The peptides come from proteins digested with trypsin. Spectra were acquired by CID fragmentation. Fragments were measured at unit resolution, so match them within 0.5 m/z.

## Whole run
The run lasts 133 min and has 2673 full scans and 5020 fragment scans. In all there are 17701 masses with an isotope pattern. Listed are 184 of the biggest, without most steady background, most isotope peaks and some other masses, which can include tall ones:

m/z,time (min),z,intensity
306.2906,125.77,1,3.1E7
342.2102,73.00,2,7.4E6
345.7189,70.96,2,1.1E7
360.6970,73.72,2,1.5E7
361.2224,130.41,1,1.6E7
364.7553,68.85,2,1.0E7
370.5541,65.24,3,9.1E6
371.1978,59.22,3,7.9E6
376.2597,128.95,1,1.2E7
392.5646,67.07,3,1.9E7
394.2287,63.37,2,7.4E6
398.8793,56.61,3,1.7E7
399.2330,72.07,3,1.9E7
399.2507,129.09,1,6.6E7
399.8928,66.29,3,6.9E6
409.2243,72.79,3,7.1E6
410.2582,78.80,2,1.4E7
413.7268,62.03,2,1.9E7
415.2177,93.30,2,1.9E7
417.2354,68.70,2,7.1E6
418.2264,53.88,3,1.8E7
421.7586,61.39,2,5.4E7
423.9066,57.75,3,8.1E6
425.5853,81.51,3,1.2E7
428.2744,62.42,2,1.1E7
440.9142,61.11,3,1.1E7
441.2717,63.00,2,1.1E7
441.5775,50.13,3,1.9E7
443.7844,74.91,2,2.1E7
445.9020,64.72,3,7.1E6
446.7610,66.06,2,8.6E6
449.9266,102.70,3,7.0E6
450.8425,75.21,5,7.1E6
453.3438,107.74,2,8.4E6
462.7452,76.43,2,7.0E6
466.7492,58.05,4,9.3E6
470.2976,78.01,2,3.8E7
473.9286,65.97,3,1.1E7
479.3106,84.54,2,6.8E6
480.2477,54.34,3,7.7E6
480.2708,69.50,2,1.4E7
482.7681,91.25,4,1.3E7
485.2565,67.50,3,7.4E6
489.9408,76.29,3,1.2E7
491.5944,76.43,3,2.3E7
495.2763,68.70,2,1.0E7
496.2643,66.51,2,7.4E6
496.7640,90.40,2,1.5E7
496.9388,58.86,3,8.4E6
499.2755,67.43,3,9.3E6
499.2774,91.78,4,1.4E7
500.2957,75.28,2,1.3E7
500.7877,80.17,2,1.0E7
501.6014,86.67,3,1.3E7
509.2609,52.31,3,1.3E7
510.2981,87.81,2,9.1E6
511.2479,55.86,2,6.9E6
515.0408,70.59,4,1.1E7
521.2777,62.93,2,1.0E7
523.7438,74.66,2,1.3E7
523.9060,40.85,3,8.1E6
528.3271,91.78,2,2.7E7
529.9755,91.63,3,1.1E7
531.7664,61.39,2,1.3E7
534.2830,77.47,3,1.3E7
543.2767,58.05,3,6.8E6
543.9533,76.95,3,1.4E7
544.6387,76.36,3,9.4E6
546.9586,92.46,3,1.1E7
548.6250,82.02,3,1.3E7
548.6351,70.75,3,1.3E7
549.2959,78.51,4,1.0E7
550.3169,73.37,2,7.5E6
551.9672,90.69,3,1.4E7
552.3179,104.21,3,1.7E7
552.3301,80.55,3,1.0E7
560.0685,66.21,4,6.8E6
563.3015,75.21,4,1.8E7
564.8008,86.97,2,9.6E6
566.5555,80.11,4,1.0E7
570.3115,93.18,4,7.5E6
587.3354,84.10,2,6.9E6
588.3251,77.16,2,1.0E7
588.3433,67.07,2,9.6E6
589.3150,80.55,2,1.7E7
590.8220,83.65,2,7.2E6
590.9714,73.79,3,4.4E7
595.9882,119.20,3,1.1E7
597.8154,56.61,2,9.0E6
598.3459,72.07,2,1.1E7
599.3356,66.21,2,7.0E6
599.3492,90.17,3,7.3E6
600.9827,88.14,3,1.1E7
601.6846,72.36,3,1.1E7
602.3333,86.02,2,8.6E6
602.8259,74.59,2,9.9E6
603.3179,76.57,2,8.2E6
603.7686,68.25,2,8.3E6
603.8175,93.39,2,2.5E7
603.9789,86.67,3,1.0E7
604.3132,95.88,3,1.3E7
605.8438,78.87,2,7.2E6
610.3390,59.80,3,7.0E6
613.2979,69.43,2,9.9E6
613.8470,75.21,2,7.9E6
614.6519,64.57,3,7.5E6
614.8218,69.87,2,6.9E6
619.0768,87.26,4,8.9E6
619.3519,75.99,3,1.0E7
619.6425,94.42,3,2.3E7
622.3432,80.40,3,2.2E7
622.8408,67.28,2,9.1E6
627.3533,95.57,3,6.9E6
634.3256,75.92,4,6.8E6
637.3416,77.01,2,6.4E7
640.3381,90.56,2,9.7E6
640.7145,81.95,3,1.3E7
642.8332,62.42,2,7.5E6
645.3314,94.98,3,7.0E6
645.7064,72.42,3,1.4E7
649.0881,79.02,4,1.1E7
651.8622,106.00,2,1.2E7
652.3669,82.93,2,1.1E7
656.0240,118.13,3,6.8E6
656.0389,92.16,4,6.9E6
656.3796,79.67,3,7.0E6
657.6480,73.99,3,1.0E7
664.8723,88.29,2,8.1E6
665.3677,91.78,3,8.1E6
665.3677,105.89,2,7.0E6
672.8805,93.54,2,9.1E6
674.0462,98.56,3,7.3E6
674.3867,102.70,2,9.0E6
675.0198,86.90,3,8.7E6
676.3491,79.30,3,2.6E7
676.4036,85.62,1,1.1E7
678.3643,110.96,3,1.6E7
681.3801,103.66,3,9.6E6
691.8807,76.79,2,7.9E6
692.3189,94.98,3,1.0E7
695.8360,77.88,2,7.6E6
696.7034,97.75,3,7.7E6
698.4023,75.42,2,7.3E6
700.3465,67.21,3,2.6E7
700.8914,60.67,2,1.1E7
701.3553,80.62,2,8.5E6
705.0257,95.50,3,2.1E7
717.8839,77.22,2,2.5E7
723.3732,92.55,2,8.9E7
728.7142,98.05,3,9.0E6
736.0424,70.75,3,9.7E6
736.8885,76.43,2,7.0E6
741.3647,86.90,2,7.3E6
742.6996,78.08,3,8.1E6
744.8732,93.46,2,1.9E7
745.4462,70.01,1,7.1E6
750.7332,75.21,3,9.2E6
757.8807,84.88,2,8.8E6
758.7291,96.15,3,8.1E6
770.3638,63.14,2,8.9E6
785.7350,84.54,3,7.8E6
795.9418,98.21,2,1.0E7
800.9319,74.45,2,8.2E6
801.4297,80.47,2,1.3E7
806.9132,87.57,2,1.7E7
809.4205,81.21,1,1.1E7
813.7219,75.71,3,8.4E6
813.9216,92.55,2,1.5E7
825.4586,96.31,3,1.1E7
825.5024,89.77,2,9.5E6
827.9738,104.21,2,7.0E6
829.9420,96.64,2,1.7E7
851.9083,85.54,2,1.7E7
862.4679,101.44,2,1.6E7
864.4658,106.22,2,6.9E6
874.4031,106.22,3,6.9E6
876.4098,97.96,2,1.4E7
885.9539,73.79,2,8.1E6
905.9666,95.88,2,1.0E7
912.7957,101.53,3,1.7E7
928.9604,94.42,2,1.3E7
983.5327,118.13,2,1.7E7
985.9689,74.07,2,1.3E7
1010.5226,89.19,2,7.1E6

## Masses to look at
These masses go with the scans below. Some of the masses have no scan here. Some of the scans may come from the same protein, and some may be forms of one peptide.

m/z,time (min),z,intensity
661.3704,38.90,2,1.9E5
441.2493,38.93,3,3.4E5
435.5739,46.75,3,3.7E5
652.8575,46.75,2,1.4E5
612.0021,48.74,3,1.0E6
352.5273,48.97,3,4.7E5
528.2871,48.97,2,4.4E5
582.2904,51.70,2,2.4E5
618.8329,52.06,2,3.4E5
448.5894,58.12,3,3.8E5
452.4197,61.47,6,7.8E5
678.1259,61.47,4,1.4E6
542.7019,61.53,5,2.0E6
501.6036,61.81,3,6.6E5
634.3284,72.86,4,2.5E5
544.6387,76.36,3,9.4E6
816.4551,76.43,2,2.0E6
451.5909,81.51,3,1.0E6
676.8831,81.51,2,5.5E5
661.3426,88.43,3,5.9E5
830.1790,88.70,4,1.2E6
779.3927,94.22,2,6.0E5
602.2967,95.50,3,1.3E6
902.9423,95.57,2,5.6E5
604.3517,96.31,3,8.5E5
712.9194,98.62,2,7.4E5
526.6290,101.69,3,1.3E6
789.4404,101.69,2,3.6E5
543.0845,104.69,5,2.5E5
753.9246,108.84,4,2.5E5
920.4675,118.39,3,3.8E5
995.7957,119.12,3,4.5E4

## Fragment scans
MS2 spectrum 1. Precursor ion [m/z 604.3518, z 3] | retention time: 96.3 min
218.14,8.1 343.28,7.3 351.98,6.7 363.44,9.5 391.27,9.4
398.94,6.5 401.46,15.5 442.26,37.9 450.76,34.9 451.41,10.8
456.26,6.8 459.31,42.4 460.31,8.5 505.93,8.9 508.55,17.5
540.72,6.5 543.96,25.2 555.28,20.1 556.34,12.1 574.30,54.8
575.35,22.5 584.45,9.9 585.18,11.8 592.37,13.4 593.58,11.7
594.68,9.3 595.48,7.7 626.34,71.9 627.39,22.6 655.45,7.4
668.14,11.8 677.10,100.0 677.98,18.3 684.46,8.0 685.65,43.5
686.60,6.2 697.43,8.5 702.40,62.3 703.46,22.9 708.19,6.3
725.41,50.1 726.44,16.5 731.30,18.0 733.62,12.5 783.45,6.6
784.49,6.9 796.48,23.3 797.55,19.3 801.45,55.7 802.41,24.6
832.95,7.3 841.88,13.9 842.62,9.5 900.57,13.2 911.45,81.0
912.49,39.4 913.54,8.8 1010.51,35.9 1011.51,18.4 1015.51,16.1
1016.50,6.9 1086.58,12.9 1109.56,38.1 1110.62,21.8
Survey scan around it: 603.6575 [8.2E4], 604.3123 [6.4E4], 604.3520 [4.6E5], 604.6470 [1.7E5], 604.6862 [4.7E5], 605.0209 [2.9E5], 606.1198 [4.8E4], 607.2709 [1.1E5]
Identified fragments:
y2 +AK 218.14
y4 +LQ 459.31
y5 +D 574.30
y6 +K 702.40
y6++ 351.98
y7 +V 801.45
y7++ 401.46
y8 +V 900.57
y8++ 450.76
y9 +D 1015.51
y9++ 508.55
y10 +A 1086.58
y10++ 543.96
y13++ +LAV 685.65
b4 442.26
b6 +LA 626.34
b7 +V 725.41
b7++ 363.44
b8 +A 796.48
b8++ 398.94
b9 +D 911.45
b9++ 456.26
b10 +V 1010.51
b10++ 505.93
b11 +V 1109.56
b13++ +KD 677.10
b14++ +L 733.62
b16++ +QA 832.95
y6-H2O 684.46
y7-H2O 783.45
y7-NH3 784.49
y11-H2O++ 584.45
a7 697.43
b5 or b11++ 555.28
y4 isotope 460.31
y5 isotope 575.35
b6 isotope 627.39
y6 isotope 703.46
b7 isotope 726.44
y7 isotope 802.41
b9 isotope 912.49
b10 isotope 1011.51
y9 isotope 1016.50
b11 isotope 1110.62
Putative peptide: RGIDLAVADVVKDLQAK (confident)

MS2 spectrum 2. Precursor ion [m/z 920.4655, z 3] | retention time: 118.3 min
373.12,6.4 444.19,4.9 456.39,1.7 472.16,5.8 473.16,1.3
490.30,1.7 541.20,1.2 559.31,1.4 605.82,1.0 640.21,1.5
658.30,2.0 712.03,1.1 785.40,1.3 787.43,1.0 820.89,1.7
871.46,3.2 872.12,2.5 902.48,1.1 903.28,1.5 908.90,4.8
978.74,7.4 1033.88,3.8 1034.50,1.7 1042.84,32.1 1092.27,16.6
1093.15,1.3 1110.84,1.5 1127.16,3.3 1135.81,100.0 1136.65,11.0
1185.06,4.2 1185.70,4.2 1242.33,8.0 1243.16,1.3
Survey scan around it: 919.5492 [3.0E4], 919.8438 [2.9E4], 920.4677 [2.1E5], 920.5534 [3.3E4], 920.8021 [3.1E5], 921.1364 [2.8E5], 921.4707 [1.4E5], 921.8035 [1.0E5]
Identified fragments:
y17++ 871.46
y20++ +QDV 1042.84
y21++ +V 1092.27
y22++ +S 1135.81
y23++ +V 1185.06
y24++ +N 1242.33
b3-H2O 373.12
b4-H2O 472.16
b4-H2O isotope 473.16
Putative peptide: EFNVSVQDVTAFVLGGHGDTMVPLAR (confident)

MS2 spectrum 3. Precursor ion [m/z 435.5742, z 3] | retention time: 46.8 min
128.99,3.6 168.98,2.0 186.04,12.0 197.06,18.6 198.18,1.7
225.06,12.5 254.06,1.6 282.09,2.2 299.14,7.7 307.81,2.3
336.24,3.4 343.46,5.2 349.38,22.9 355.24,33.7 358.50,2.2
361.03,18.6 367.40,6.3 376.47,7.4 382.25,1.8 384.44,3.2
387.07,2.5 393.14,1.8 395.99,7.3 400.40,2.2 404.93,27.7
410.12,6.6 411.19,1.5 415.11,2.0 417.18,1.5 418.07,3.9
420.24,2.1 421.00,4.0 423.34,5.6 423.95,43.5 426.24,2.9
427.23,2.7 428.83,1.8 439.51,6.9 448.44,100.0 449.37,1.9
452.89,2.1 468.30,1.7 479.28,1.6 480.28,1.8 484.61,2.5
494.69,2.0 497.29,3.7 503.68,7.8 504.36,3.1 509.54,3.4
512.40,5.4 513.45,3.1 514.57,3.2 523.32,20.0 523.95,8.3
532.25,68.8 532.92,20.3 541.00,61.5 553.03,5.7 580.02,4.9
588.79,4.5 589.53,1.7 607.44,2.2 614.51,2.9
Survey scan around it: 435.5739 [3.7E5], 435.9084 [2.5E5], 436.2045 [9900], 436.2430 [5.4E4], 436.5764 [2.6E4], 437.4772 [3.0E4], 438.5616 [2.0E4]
Identified fragments:
y3 +RPK 400.40
y5 +TI 614.51
y7++ +GH 404.93
y8++ +S 448.44
y9++ +Q 512.40
y10++ +G 541.00
y10+++ 361.03
b2 +[-17.0265]-QI 225.06
b3 +G 282.09
b4 +Q 410.12
b5 +S 497.29
a2 197.06
b4 isotope 411.19
Putative peptide: [-17.0265]-QIGQSGHTIRPK (confident)

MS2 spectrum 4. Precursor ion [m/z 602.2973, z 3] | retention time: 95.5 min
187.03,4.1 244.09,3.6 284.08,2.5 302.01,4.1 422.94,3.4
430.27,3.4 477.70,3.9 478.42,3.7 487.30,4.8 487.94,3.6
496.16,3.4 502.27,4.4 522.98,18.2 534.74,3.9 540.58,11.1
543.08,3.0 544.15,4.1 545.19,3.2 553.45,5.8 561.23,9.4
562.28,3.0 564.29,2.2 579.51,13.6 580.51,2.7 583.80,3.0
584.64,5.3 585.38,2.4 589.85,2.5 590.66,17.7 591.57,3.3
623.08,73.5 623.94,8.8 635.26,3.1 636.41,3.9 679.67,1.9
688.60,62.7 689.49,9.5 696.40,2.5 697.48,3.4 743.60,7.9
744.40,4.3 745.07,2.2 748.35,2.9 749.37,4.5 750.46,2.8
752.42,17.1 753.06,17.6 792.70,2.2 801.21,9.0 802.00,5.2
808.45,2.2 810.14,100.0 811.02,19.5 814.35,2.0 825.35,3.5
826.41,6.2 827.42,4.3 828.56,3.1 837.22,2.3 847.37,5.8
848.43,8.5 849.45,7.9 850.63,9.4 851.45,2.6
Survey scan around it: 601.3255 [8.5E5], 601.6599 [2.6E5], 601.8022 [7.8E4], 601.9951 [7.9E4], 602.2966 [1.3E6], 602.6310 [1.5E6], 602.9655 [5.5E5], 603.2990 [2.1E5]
Identified fragments:
y8++ 487.30
y9++ +A 522.98
y10++ +I 579.51
y11++ +S 623.08
y12++ +M 688.60
y13++ +Q 752.42
y14++ +D 810.14
y14+++ 540.58
b2 +DA 187.03
b4 +DQ 430.27
b5 +M 561.23
y14-H2O++ or y14-NH3++ 801.21
b5 isotope 562.28
Putative peptide: DADQMSIAEIEKELGR (confident)

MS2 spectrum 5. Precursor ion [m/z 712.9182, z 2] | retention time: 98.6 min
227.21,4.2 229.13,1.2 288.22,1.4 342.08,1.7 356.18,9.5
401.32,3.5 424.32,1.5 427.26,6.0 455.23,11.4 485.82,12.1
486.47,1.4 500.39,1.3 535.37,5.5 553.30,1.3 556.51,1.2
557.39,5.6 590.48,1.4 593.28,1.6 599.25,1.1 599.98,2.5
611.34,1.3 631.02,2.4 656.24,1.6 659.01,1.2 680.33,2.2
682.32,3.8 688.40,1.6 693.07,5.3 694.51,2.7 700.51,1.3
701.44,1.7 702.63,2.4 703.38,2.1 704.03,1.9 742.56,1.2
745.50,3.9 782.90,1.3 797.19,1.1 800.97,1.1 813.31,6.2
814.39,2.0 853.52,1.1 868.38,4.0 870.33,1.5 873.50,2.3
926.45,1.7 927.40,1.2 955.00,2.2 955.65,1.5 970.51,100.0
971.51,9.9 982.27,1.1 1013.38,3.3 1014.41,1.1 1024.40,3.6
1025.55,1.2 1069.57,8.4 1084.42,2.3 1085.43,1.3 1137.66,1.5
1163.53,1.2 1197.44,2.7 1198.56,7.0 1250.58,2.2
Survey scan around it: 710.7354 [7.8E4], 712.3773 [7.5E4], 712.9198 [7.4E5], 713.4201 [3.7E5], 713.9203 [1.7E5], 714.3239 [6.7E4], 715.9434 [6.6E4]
Identified fragments:
y3 +ILR 401.32
y5 +GV 557.39
y7 +GM 745.50
y8 +Q 873.50
y9 +P 970.51
y9++ 485.82
y10 +V 1069.57
y11 +E 1198.56
y11++ 599.98
b2 +LL 227.21
b3 +E 356.18
b4 +V 455.23
b6 +PQ 680.33
b8 +GM 868.38
b10 +GV 1024.40
b12 +IL 1250.58
a4 427.26
y9 isotope 971.51
b10 isotope 1025.55
Putative peptide: LLEVPQGMGVILR (confident)

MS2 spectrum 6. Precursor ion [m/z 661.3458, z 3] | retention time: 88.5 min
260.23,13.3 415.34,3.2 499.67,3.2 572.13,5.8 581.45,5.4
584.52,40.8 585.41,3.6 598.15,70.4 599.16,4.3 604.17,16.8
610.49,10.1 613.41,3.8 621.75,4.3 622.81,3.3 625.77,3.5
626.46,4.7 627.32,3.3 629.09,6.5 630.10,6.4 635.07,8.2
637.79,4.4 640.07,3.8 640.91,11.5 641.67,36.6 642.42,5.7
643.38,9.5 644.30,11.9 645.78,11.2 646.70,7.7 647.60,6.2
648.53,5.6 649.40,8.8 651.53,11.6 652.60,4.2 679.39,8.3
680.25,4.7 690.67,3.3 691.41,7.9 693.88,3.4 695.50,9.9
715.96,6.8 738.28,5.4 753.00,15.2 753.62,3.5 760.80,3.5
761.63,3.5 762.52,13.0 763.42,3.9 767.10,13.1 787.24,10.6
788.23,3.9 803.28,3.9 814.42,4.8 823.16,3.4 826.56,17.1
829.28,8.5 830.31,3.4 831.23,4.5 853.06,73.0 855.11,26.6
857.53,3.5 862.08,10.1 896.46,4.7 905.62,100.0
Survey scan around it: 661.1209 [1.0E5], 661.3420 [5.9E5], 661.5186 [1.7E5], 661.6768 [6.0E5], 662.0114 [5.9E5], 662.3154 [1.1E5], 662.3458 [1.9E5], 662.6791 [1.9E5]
Identified fragments:
y2 +LK 260.23
y10++ 581.45
y12++ +VE 695.50
y13++ +D 753.00
y14++ +F 826.56
y15++ +G 855.11
y16++ +T 905.62
y16+++ 604.17
b11++ 598.15
b16++ 862.08
b16-H2O++ 853.06
y11++ or b12-H2O++ 645.78
Putative peptide: TATGFDVEYPLIGDKDLK (confident)

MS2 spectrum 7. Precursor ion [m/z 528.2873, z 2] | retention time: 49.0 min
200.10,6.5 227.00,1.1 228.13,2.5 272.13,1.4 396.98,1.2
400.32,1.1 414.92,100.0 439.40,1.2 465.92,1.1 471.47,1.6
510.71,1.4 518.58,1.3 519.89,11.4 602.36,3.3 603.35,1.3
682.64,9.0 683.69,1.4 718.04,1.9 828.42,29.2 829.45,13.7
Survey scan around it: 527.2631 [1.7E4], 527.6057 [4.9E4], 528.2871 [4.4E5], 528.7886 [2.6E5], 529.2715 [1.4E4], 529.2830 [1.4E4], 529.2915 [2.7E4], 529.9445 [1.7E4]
Identified fragments:
y2 +PR 272.13
y5 +AMK 602.36
y7 +PE 828.42
y7++ 414.92
b2 +NI 228.13
a2 200.10
y5 isotope 603.35
y7 isotope 829.45
Putative peptide: NIPEAMKPR (confident)

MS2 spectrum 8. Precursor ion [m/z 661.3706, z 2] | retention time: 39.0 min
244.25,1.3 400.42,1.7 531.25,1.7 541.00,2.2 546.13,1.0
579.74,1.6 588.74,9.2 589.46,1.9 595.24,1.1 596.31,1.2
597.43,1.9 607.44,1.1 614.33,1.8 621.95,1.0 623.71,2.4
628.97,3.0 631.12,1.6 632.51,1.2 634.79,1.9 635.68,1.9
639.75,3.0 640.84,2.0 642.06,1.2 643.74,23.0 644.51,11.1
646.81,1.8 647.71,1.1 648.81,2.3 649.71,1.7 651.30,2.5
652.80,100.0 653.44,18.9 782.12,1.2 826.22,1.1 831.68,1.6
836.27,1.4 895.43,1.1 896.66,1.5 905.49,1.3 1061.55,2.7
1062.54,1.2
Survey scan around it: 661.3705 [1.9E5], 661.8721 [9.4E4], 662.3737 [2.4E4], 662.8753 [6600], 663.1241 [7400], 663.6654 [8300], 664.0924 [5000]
Identified fragments:
y10++ 541.00
b10-NH3 1061.55
parent-H2O++ 652.80
Putative peptide: QIGQSGHTIRPK (confident)

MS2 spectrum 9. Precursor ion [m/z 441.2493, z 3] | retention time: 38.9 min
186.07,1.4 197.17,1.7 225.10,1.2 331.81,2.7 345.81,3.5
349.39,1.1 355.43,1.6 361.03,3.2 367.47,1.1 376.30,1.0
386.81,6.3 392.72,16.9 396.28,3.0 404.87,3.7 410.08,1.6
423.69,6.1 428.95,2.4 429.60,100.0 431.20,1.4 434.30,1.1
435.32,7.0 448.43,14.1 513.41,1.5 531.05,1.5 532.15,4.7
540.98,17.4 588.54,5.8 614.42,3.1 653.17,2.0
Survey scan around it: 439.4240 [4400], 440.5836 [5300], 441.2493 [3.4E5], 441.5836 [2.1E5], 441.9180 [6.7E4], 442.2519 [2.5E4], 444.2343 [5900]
Against scan 3, the neutral mass is about 17.03 Da heavier. The peaks in common include scan 3's y5, y7++, y8++, y10++ and y10+++.
Identified fragments:
y5 614.42
y7++ +GH 404.87
y8++ +S 448.43
y10++ +GQ 540.98
y10+++ 361.03
b7-H2O++ 345.81
b11+++ or y11-H2O+++ 392.72
parent-H2O+++ 435.32
Putative peptide: QIGQSGHTIRPK (confident)

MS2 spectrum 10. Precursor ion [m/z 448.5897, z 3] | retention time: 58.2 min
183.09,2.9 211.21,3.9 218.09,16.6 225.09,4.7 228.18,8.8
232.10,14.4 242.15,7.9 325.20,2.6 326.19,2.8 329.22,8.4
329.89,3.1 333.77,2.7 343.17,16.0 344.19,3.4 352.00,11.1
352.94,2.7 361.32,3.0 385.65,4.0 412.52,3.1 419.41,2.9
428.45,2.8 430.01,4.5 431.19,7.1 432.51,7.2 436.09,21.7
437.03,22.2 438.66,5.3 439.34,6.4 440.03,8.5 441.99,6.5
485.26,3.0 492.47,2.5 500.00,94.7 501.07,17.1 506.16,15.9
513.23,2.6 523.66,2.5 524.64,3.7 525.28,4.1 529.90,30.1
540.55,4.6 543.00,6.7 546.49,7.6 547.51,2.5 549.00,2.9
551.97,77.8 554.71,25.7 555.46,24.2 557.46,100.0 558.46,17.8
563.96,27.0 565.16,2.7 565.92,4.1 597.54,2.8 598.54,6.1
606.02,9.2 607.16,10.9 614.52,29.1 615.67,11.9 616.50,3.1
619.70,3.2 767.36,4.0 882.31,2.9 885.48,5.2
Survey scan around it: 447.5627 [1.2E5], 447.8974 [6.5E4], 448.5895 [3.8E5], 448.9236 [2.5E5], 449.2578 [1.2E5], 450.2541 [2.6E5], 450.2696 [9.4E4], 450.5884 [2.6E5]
Identified fragments:
y2 +AK 218.09
y7++ 352.00
y11++ 551.97
b2 +IQ 242.15
b3 +T 343.17
b10++ 506.16
b11++ +D 563.96
b2-NH3 225.09
b3-H2O 325.20
b3-NH3 326.19
b11-H2O++ 554.71
Putative peptide: IQTAIDAGKLDAK (likely)

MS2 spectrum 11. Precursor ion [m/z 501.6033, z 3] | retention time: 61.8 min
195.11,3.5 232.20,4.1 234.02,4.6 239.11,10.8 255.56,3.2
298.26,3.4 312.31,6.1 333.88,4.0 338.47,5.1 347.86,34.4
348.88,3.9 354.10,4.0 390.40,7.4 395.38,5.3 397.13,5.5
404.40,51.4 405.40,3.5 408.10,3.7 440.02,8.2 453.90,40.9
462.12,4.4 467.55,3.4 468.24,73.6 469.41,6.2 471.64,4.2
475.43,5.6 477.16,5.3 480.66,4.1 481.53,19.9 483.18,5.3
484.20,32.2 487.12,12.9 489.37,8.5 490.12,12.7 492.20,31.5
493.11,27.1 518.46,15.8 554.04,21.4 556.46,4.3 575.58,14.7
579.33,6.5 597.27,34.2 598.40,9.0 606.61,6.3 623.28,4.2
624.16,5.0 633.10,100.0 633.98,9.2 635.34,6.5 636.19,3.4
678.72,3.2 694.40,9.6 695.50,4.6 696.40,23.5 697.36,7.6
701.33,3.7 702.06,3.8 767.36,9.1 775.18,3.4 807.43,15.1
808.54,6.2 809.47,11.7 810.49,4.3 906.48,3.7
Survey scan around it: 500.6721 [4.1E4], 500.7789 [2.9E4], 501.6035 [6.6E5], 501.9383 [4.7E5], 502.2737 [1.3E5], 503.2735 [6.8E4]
Identified fragments:
y3 +YSK 397.13
y4 +A 468.24
y5 +E 597.27
y6 +V 696.40
y7 +L 809.47
y10++ +RIA 575.58
y11++ +D 633.10
y12++ +H 701.33
b2 +TH 239.11
b3 +D 354.10
b5 +RI 623.28
b6 +A 694.40
b6++ 347.86
b7 +L 807.43
b7++ 404.40
b8 +V 906.48
b8++ 453.90
b9++ +E 518.46
b10++ +A 554.04
b11++ +Y 635.34
y5-H2O 579.33
b4-H2O 492.20
y4 isotope 469.41
y5 isotope 598.40
b6 isotope 695.50
y6 isotope 697.36
b7 isotope 808.54
y7 isotope 810.49
Putative peptide: THDRIALVEAYSK (confident)

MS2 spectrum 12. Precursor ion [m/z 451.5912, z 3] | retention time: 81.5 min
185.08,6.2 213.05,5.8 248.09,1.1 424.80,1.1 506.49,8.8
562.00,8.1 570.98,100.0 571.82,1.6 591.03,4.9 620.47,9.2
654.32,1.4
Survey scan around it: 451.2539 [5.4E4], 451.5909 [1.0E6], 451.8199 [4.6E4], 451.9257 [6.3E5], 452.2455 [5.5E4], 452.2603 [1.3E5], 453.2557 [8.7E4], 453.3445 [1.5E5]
Identified fragments:
y8++ 506.49
y9++ +E 570.98
y10++ +V 620.47
y9-H2O++ 562.00
a2 185.08
Putative peptide: LVEYLVGEFKR (probable)

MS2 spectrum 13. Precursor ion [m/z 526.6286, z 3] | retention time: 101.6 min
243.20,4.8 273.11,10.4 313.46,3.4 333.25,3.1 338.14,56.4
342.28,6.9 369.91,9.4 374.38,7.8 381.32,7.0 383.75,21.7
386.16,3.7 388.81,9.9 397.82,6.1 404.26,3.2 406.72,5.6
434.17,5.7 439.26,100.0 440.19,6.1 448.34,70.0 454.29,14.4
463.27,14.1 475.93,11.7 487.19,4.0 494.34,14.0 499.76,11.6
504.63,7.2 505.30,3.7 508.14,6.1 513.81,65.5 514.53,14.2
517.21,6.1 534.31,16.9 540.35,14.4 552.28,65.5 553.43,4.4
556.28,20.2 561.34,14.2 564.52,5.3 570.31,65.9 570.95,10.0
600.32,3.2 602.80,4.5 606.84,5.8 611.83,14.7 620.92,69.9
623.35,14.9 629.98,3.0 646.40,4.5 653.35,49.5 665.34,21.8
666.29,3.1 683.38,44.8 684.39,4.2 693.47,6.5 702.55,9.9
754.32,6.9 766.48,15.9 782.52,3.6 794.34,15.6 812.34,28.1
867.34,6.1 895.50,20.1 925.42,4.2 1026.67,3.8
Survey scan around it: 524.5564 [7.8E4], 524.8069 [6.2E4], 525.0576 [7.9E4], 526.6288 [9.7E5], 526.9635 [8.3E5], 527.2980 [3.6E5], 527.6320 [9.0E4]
Identified fragments:
y2 +YR 338.14
y3 +T 439.26
y4 +L 552.28
y5 +M 683.38
y5++ 342.28
y6 +E 812.34
y6++ 406.72
y7 +L 925.42
y7++ 463.27
b3 +SGK 273.11
b6 +GPI 540.35
b8 +IL 766.48
b8++ 383.75
b9 +E 895.50
b9++ 448.34
b10 +M 1026.67
b10++ 513.81
b11++ +L 570.31
b12++ +T 620.92
b13++ +Y 702.55
y4-H2O 534.31
y5-H2O 665.34
y6-H2O 794.34
y7-H2O++ 454.29
b11-H2O++ 561.34
b12-H2O++ 611.83
b7 or y11++ 653.35
y3 isotope 440.19
y4 isotope 553.43
y5 isotope 684.39
Putative peptide: SGKGPIILEMLTYR (confident)

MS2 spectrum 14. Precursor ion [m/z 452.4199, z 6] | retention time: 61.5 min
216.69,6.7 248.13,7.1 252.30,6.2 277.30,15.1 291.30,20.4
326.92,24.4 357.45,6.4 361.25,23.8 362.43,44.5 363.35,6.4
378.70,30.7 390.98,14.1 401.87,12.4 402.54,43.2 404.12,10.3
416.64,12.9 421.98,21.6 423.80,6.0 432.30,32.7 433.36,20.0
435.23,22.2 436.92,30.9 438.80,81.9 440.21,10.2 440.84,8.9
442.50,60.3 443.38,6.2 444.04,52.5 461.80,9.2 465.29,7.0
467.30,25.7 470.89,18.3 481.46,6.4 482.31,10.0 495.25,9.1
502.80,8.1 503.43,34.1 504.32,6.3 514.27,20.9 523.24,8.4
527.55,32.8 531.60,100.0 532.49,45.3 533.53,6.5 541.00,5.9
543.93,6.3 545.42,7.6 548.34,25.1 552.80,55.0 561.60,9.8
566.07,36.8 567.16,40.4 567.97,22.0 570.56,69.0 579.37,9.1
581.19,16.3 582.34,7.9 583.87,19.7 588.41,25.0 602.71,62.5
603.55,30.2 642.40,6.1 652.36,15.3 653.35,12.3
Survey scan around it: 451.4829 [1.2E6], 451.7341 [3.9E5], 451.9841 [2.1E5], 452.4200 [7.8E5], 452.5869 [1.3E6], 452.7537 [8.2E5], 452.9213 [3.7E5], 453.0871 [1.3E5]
Identified fragments:
y2 +TK 248.13
y3 +I 361.25
y4 +A 432.30
y4++ 216.69
y5 +A 503.43
y5++ 252.30
y5 isotope 504.32
Putative peptide: NKPHVNIGTIGHVDHGKTSLTAAITK (probable)

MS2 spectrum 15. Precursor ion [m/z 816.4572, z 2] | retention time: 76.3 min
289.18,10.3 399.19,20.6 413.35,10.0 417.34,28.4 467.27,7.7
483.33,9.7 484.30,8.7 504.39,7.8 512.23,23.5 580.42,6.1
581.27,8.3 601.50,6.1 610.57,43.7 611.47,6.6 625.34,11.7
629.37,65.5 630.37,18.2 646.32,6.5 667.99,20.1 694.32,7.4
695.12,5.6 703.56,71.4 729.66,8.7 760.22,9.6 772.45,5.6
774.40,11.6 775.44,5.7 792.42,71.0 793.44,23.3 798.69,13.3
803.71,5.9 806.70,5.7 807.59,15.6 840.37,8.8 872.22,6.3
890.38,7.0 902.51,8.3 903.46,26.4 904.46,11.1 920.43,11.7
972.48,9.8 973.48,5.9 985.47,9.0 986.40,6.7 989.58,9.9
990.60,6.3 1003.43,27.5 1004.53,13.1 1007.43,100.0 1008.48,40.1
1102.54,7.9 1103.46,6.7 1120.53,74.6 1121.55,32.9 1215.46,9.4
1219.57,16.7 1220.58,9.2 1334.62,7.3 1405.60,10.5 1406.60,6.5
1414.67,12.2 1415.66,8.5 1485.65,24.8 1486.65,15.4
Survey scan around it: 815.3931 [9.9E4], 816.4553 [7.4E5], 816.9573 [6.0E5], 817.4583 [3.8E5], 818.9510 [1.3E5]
Identified fragments:
y3 +AAK 289.18
y4 +K 417.34
y6 +PD 629.37
y7 +Y 792.42
y8 +Q 920.43
y9 +S 1007.43
y9++ 504.39
y10 +L 1120.53
y11 +V 1219.57
y11++ 610.57
y12 +D 1334.62
y12++ 667.99
y13 +A 1405.60
y13++ 703.56
b4 413.35
b5 +V 512.23
b6 +L 625.34
b8 +SQ 840.37
b9 +Y 1003.43
b11 +PD 1215.46
b13 +KA 1414.67
b14 +A 1485.65
y4-H2O 399.19
y7-H2O 774.40
y8-NH3 903.46
y10-H2O 1102.54
y11-H2O++ 601.50
b7-H2O 694.32
b9-H2O 985.47
parent-H2O++ 807.59
y6 isotope 630.37
y7-H2O isotope 775.44
y7 isotope 793.44
y8-NH3 isotope 904.46
b9 isotope 1004.53
y9 isotope 1008.48
y10 isotope 1121.55
y11 isotope 1220.58
y13 isotope 1406.60
b13 isotope 1415.66
b14 isotope 1486.65
Putative peptide: LIADVLSQYPDKAAK (confident)

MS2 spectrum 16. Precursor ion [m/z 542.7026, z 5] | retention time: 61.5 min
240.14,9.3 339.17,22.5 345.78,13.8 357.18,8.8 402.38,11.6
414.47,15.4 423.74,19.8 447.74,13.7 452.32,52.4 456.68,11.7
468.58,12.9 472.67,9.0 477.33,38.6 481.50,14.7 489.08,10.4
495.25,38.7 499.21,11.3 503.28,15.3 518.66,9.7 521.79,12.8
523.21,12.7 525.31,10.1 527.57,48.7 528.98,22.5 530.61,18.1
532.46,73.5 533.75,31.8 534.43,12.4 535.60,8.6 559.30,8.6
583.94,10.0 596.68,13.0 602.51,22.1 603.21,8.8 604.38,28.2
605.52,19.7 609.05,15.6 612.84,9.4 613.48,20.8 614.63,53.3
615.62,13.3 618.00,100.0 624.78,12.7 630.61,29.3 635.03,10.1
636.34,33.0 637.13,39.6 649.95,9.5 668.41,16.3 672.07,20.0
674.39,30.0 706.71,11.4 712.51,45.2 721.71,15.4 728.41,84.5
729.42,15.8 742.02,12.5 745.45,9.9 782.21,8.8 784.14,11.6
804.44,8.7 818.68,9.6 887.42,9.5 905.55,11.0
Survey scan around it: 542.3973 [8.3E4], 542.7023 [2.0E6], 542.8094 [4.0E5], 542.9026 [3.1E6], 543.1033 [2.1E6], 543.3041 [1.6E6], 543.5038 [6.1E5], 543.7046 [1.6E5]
Identified fragments:
y5 503.28
y6 +T 604.38
y8 +SL 804.44
y9 +T 905.55
y12++ +HGK 614.63
y13++ +D 672.07
y14++ +V 721.71
y16++ +GH 818.68
b4 477.33
b6++ +VN 345.78
b7++ +I 402.38
b12++ 635.03
b14++ +VD 742.02
b14+++ 495.25
b5-NH3 559.30
b9++ or y14+++ 481.50
b18+++ or y19+++ 636.34
y21+++ or y14-H2O++ 712.51
Putative peptide: NKPHVNIGTIGHVDHGKTSLTAAITK (confident)

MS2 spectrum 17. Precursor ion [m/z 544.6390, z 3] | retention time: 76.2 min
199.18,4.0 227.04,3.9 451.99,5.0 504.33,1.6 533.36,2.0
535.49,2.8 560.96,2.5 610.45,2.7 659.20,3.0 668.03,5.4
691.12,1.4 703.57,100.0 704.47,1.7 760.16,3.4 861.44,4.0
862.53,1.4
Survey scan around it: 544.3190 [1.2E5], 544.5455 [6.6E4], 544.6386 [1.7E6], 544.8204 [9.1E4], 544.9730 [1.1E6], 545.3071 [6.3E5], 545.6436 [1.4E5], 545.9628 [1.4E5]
Same neutral mass as scan 15, in a different charge state and at about the same time. The peaks in common include that scan's y11++, y12++ and y13++.
Identified fragments:
y10++ 560.96
y11++ +V 610.45
y12++ +D 668.03
y13++ +A 703.57
y14++ +I 760.16
b2 +LI 227.04
y8-H2O++ 451.99
a2 199.18
Putative peptide: LIADVLSQYPDKAAK (probable)

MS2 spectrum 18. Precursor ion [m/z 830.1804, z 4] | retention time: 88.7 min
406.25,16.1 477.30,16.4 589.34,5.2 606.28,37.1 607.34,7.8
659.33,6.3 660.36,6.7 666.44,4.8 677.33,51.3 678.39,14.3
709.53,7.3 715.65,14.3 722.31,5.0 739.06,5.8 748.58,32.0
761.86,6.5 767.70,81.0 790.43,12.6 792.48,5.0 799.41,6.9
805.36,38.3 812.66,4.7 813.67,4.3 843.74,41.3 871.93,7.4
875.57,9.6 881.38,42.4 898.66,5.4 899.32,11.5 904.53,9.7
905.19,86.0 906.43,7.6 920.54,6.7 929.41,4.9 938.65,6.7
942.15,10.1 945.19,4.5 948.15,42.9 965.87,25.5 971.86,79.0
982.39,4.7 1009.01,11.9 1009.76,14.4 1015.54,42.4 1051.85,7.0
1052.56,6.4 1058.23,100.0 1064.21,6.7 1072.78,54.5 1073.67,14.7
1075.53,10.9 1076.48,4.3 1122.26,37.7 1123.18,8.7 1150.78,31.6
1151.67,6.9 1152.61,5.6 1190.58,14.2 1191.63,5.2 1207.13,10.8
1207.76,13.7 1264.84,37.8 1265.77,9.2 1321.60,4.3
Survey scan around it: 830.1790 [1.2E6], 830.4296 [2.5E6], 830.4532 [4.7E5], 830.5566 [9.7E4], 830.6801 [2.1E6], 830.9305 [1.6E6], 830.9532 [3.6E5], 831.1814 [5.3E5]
Identified fragments:
y3 +MQK 406.25
y4 +A 477.30
y5 +E 606.28
y6 +A 677.33
y7 +I 790.43
y10 +GLD 1075.53
b14++ 722.31
b20++ 1009.01
b21++ +Q 1072.78
b22++ +V 1122.26
b22+++ 748.58
b23++ +G 1150.78
b23+++ 767.70
b24++ +L 1207.13
b24+++ 805.36
b25++ +D 1264.84
b25+++ 843.74
b26+++ +I 881.38
b27+++ +A 905.19
b28+++ +E 948.15
b29+++ +A 971.86
b30+++ +M 1015.54
y5-NH3 589.34
y6-H2O 659.33
y6-NH3 660.36
y5 isotope 607.34
y6 isotope 678.39
y10 isotope 1076.48
Putative peptide: KISTSEEVAQVGTISANGDKQVGLDIAEAMQK (confident)

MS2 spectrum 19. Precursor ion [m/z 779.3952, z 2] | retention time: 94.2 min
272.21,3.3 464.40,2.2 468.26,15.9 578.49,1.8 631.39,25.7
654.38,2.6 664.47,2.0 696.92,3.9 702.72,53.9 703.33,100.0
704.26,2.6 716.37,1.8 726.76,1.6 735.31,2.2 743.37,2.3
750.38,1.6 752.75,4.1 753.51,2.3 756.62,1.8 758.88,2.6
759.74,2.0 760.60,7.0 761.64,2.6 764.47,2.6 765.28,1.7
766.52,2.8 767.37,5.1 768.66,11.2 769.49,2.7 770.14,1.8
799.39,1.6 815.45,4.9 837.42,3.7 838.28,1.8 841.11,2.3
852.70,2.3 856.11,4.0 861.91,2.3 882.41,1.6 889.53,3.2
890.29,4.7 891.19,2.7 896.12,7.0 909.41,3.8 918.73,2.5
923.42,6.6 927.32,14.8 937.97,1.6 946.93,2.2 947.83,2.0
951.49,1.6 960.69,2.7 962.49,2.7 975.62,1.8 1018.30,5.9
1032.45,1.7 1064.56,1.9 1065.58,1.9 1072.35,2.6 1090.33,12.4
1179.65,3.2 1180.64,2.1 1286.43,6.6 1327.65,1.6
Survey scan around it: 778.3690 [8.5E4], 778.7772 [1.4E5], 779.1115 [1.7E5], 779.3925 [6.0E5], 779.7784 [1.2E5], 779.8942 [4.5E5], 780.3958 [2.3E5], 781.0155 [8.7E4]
Identified fragments:
y2 +PR 272.21
y4 +PV 468.26
y5 +Y 631.39
y6 +A 702.72
y7 +I 815.45
y8 +F 962.49
b6 743.37
b8 +IA 927.32
b9 +Y 1090.33
b11 +PV 1286.43
b8-H2O 909.41
b9-H2O 1072.35
Putative peptide: MVYDSFIAYPVPR (confident)

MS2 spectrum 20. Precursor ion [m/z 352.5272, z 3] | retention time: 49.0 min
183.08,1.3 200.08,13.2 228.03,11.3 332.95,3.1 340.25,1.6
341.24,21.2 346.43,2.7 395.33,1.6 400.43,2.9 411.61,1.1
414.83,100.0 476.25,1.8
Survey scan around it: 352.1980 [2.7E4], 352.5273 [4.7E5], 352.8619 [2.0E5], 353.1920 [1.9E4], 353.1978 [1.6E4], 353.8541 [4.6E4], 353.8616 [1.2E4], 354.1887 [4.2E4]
Identified fragments:
y3 +KPR 400.43
y7++ 414.83
a2 200.08
b2 or b4++ 228.03
Putative peptide: NIPEAMKPR (probable)

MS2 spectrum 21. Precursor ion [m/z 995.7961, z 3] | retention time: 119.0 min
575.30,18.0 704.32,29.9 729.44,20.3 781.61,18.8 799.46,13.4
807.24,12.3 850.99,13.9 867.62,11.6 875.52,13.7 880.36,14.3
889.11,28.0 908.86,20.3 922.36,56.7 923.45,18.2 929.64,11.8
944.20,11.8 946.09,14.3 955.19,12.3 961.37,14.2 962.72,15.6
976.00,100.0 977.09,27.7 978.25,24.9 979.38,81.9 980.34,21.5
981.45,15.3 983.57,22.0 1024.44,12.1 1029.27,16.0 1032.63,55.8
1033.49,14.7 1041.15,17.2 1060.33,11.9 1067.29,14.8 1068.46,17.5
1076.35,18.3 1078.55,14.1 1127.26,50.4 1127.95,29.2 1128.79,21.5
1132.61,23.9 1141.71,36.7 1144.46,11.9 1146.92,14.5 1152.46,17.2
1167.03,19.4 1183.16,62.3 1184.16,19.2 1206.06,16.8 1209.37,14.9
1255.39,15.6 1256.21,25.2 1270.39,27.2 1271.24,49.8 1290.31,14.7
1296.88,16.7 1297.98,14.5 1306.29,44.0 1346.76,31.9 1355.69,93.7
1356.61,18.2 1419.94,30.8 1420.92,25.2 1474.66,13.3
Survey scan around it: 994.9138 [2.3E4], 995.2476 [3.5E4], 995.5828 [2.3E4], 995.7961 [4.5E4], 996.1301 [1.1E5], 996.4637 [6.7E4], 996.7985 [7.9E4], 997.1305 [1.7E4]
Identified fragments:
y5 575.30
y6 +E 704.32
y8 +SM 922.36
y9 +G 979.38
y10 +V 1078.55
y11 +M 1209.37
y20++ 1127.26
b15++ 807.24
b16++ +Y 889.11
b19++ +MVG 1032.63
b20++ +S 1076.35
b21++ +M 1141.71
b22++ +E 1206.06
b23++ +E 1270.39
b24++ +A 1306.29
b25++ +V 1355.69
b26++ +E 1419.94
y9-H2O 961.37
b21-H2O++ 1132.61
b25-H2O++ 1346.76
y8 isotope 923.45
y9 isotope 980.34
Putative peptide: GLVNGEYDHLPEAAFYMVGSMEEAVEK (confident)

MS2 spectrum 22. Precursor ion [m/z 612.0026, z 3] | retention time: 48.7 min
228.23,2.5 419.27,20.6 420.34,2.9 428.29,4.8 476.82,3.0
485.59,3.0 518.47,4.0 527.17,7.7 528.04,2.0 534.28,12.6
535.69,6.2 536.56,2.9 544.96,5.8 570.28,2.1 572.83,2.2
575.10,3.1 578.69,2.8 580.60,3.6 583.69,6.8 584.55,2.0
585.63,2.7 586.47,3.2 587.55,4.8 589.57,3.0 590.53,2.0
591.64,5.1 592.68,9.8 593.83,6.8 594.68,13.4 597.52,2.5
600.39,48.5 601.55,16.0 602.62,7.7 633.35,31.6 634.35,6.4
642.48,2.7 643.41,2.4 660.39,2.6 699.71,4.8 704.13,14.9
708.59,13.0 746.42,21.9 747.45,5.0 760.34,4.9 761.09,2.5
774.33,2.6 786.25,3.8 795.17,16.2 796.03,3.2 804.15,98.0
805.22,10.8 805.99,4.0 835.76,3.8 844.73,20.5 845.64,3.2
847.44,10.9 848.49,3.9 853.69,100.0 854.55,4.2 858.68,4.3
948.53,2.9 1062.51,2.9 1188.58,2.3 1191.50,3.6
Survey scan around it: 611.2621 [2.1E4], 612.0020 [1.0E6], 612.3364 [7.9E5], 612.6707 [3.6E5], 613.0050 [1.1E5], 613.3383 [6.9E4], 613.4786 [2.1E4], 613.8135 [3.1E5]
Identified fragments:
y5 419.27
y6 +D 534.28
y7 +V 633.35
y8 +I 746.42
y9 +T 847.44
y10 +T 948.53
y11 +N 1062.51
y13++ +KE 660.39
y14++ +S 704.13
y15++ +I 760.34
y16++ +S 804.15
y17++ +V 853.69
b2 +KV 228.23
b4 +SI 428.29
b10++ 544.96
b13++ +IVD 708.59
y16-H2O++ 795.17
b11-H2O++ or b11-NH3++ 592.68
b17++ or y17-H2O++ 844.73
y5 isotope 420.34
y7 isotope 634.35
y8 isotope 747.45
y9 isotope 848.49
Putative peptide: KVSISKENTTIVDGSGAK (confident)

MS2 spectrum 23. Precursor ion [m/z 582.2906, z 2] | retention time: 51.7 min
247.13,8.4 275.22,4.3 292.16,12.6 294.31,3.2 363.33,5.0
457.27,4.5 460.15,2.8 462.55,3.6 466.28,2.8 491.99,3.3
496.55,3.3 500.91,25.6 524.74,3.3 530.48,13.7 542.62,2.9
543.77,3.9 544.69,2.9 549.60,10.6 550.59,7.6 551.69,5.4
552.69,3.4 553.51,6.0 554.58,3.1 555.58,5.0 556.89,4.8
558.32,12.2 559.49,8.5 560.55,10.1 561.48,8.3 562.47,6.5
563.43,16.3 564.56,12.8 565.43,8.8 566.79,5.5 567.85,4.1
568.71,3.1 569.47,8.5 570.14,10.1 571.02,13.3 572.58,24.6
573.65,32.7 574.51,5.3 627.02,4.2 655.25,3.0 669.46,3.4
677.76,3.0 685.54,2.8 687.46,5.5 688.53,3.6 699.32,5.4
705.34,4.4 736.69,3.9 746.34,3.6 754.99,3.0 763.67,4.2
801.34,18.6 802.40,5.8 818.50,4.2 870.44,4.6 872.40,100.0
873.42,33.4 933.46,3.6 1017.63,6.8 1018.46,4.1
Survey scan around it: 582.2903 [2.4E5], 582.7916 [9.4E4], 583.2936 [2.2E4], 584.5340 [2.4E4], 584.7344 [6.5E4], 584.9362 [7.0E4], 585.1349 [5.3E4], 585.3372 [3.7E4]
Identified fragments:
y2 +FK 294.31
y3 +Y 457.27
y4 +T 558.32
y6 +NE 801.34
y7 +A 872.40
y8++ +K 500.91
b2 +YK 292.16
b3 +A 363.33
b7 870.44
b2-NH3 275.22
b4-NH3 460.15
parent-H2O++ 573.65
y6 isotope 802.40
y7 isotope 873.42
Putative peptide: YKANETYFK (confident)

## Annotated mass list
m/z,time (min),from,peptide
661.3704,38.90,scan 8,QIGQSGHTIRPK
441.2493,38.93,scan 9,QIGQSGHTIRPK
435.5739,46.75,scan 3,[-17.0265]-QIGQSGHTIRPK
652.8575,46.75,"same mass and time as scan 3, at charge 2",[-17.0265]-QIGQSGHTIRPK
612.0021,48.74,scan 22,KVSISKENTTIVDGSGAK
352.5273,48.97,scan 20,NIPEAMKPR
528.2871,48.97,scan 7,NIPEAMKPR
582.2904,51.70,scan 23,YKANETYFK
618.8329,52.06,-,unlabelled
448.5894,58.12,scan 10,IQTAIDAGKLDAK (uncertain)
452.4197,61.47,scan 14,NKPHVNIGTIGHVDHGKTSLTAAITK
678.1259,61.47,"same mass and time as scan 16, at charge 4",NKPHVNIGTIGHVDHGKTSLTAAITK
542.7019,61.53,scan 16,NKPHVNIGTIGHVDHGKTSLTAAITK
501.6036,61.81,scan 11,THDRIALVEAYSK
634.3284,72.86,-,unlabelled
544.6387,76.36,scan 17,LIADVLSQYPDKAAK
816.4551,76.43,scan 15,LIADVLSQYPDKAAK
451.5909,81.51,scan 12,LVEYLVGEFKR
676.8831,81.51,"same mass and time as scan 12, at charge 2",LVEYLVGEFKR
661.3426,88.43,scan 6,TATGFDVEYPLIGDKDLK
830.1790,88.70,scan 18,KISTSEEVAQVGTISANGDKQVGLDIAEAMQK
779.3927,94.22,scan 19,MVYDSFIAYPVPR
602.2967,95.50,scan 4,DADQMSIAEIEKELGR
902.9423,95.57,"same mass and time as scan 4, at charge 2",DADQMSIAEIEKELGR
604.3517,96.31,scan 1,RGIDLAVADVVKDLQAK
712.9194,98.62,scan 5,LLEVPQGMGVILR
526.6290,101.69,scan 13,SGKGPIILEMLTYR
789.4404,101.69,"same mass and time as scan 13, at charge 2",SGKGPIILEMLTYR
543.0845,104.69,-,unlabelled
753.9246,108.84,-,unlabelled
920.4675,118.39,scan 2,EFNVSVQDVTAFVLGGHGDTMVPLAR
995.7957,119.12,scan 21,GLVNGEYDHLPEAAFYMVGSMEEAVEK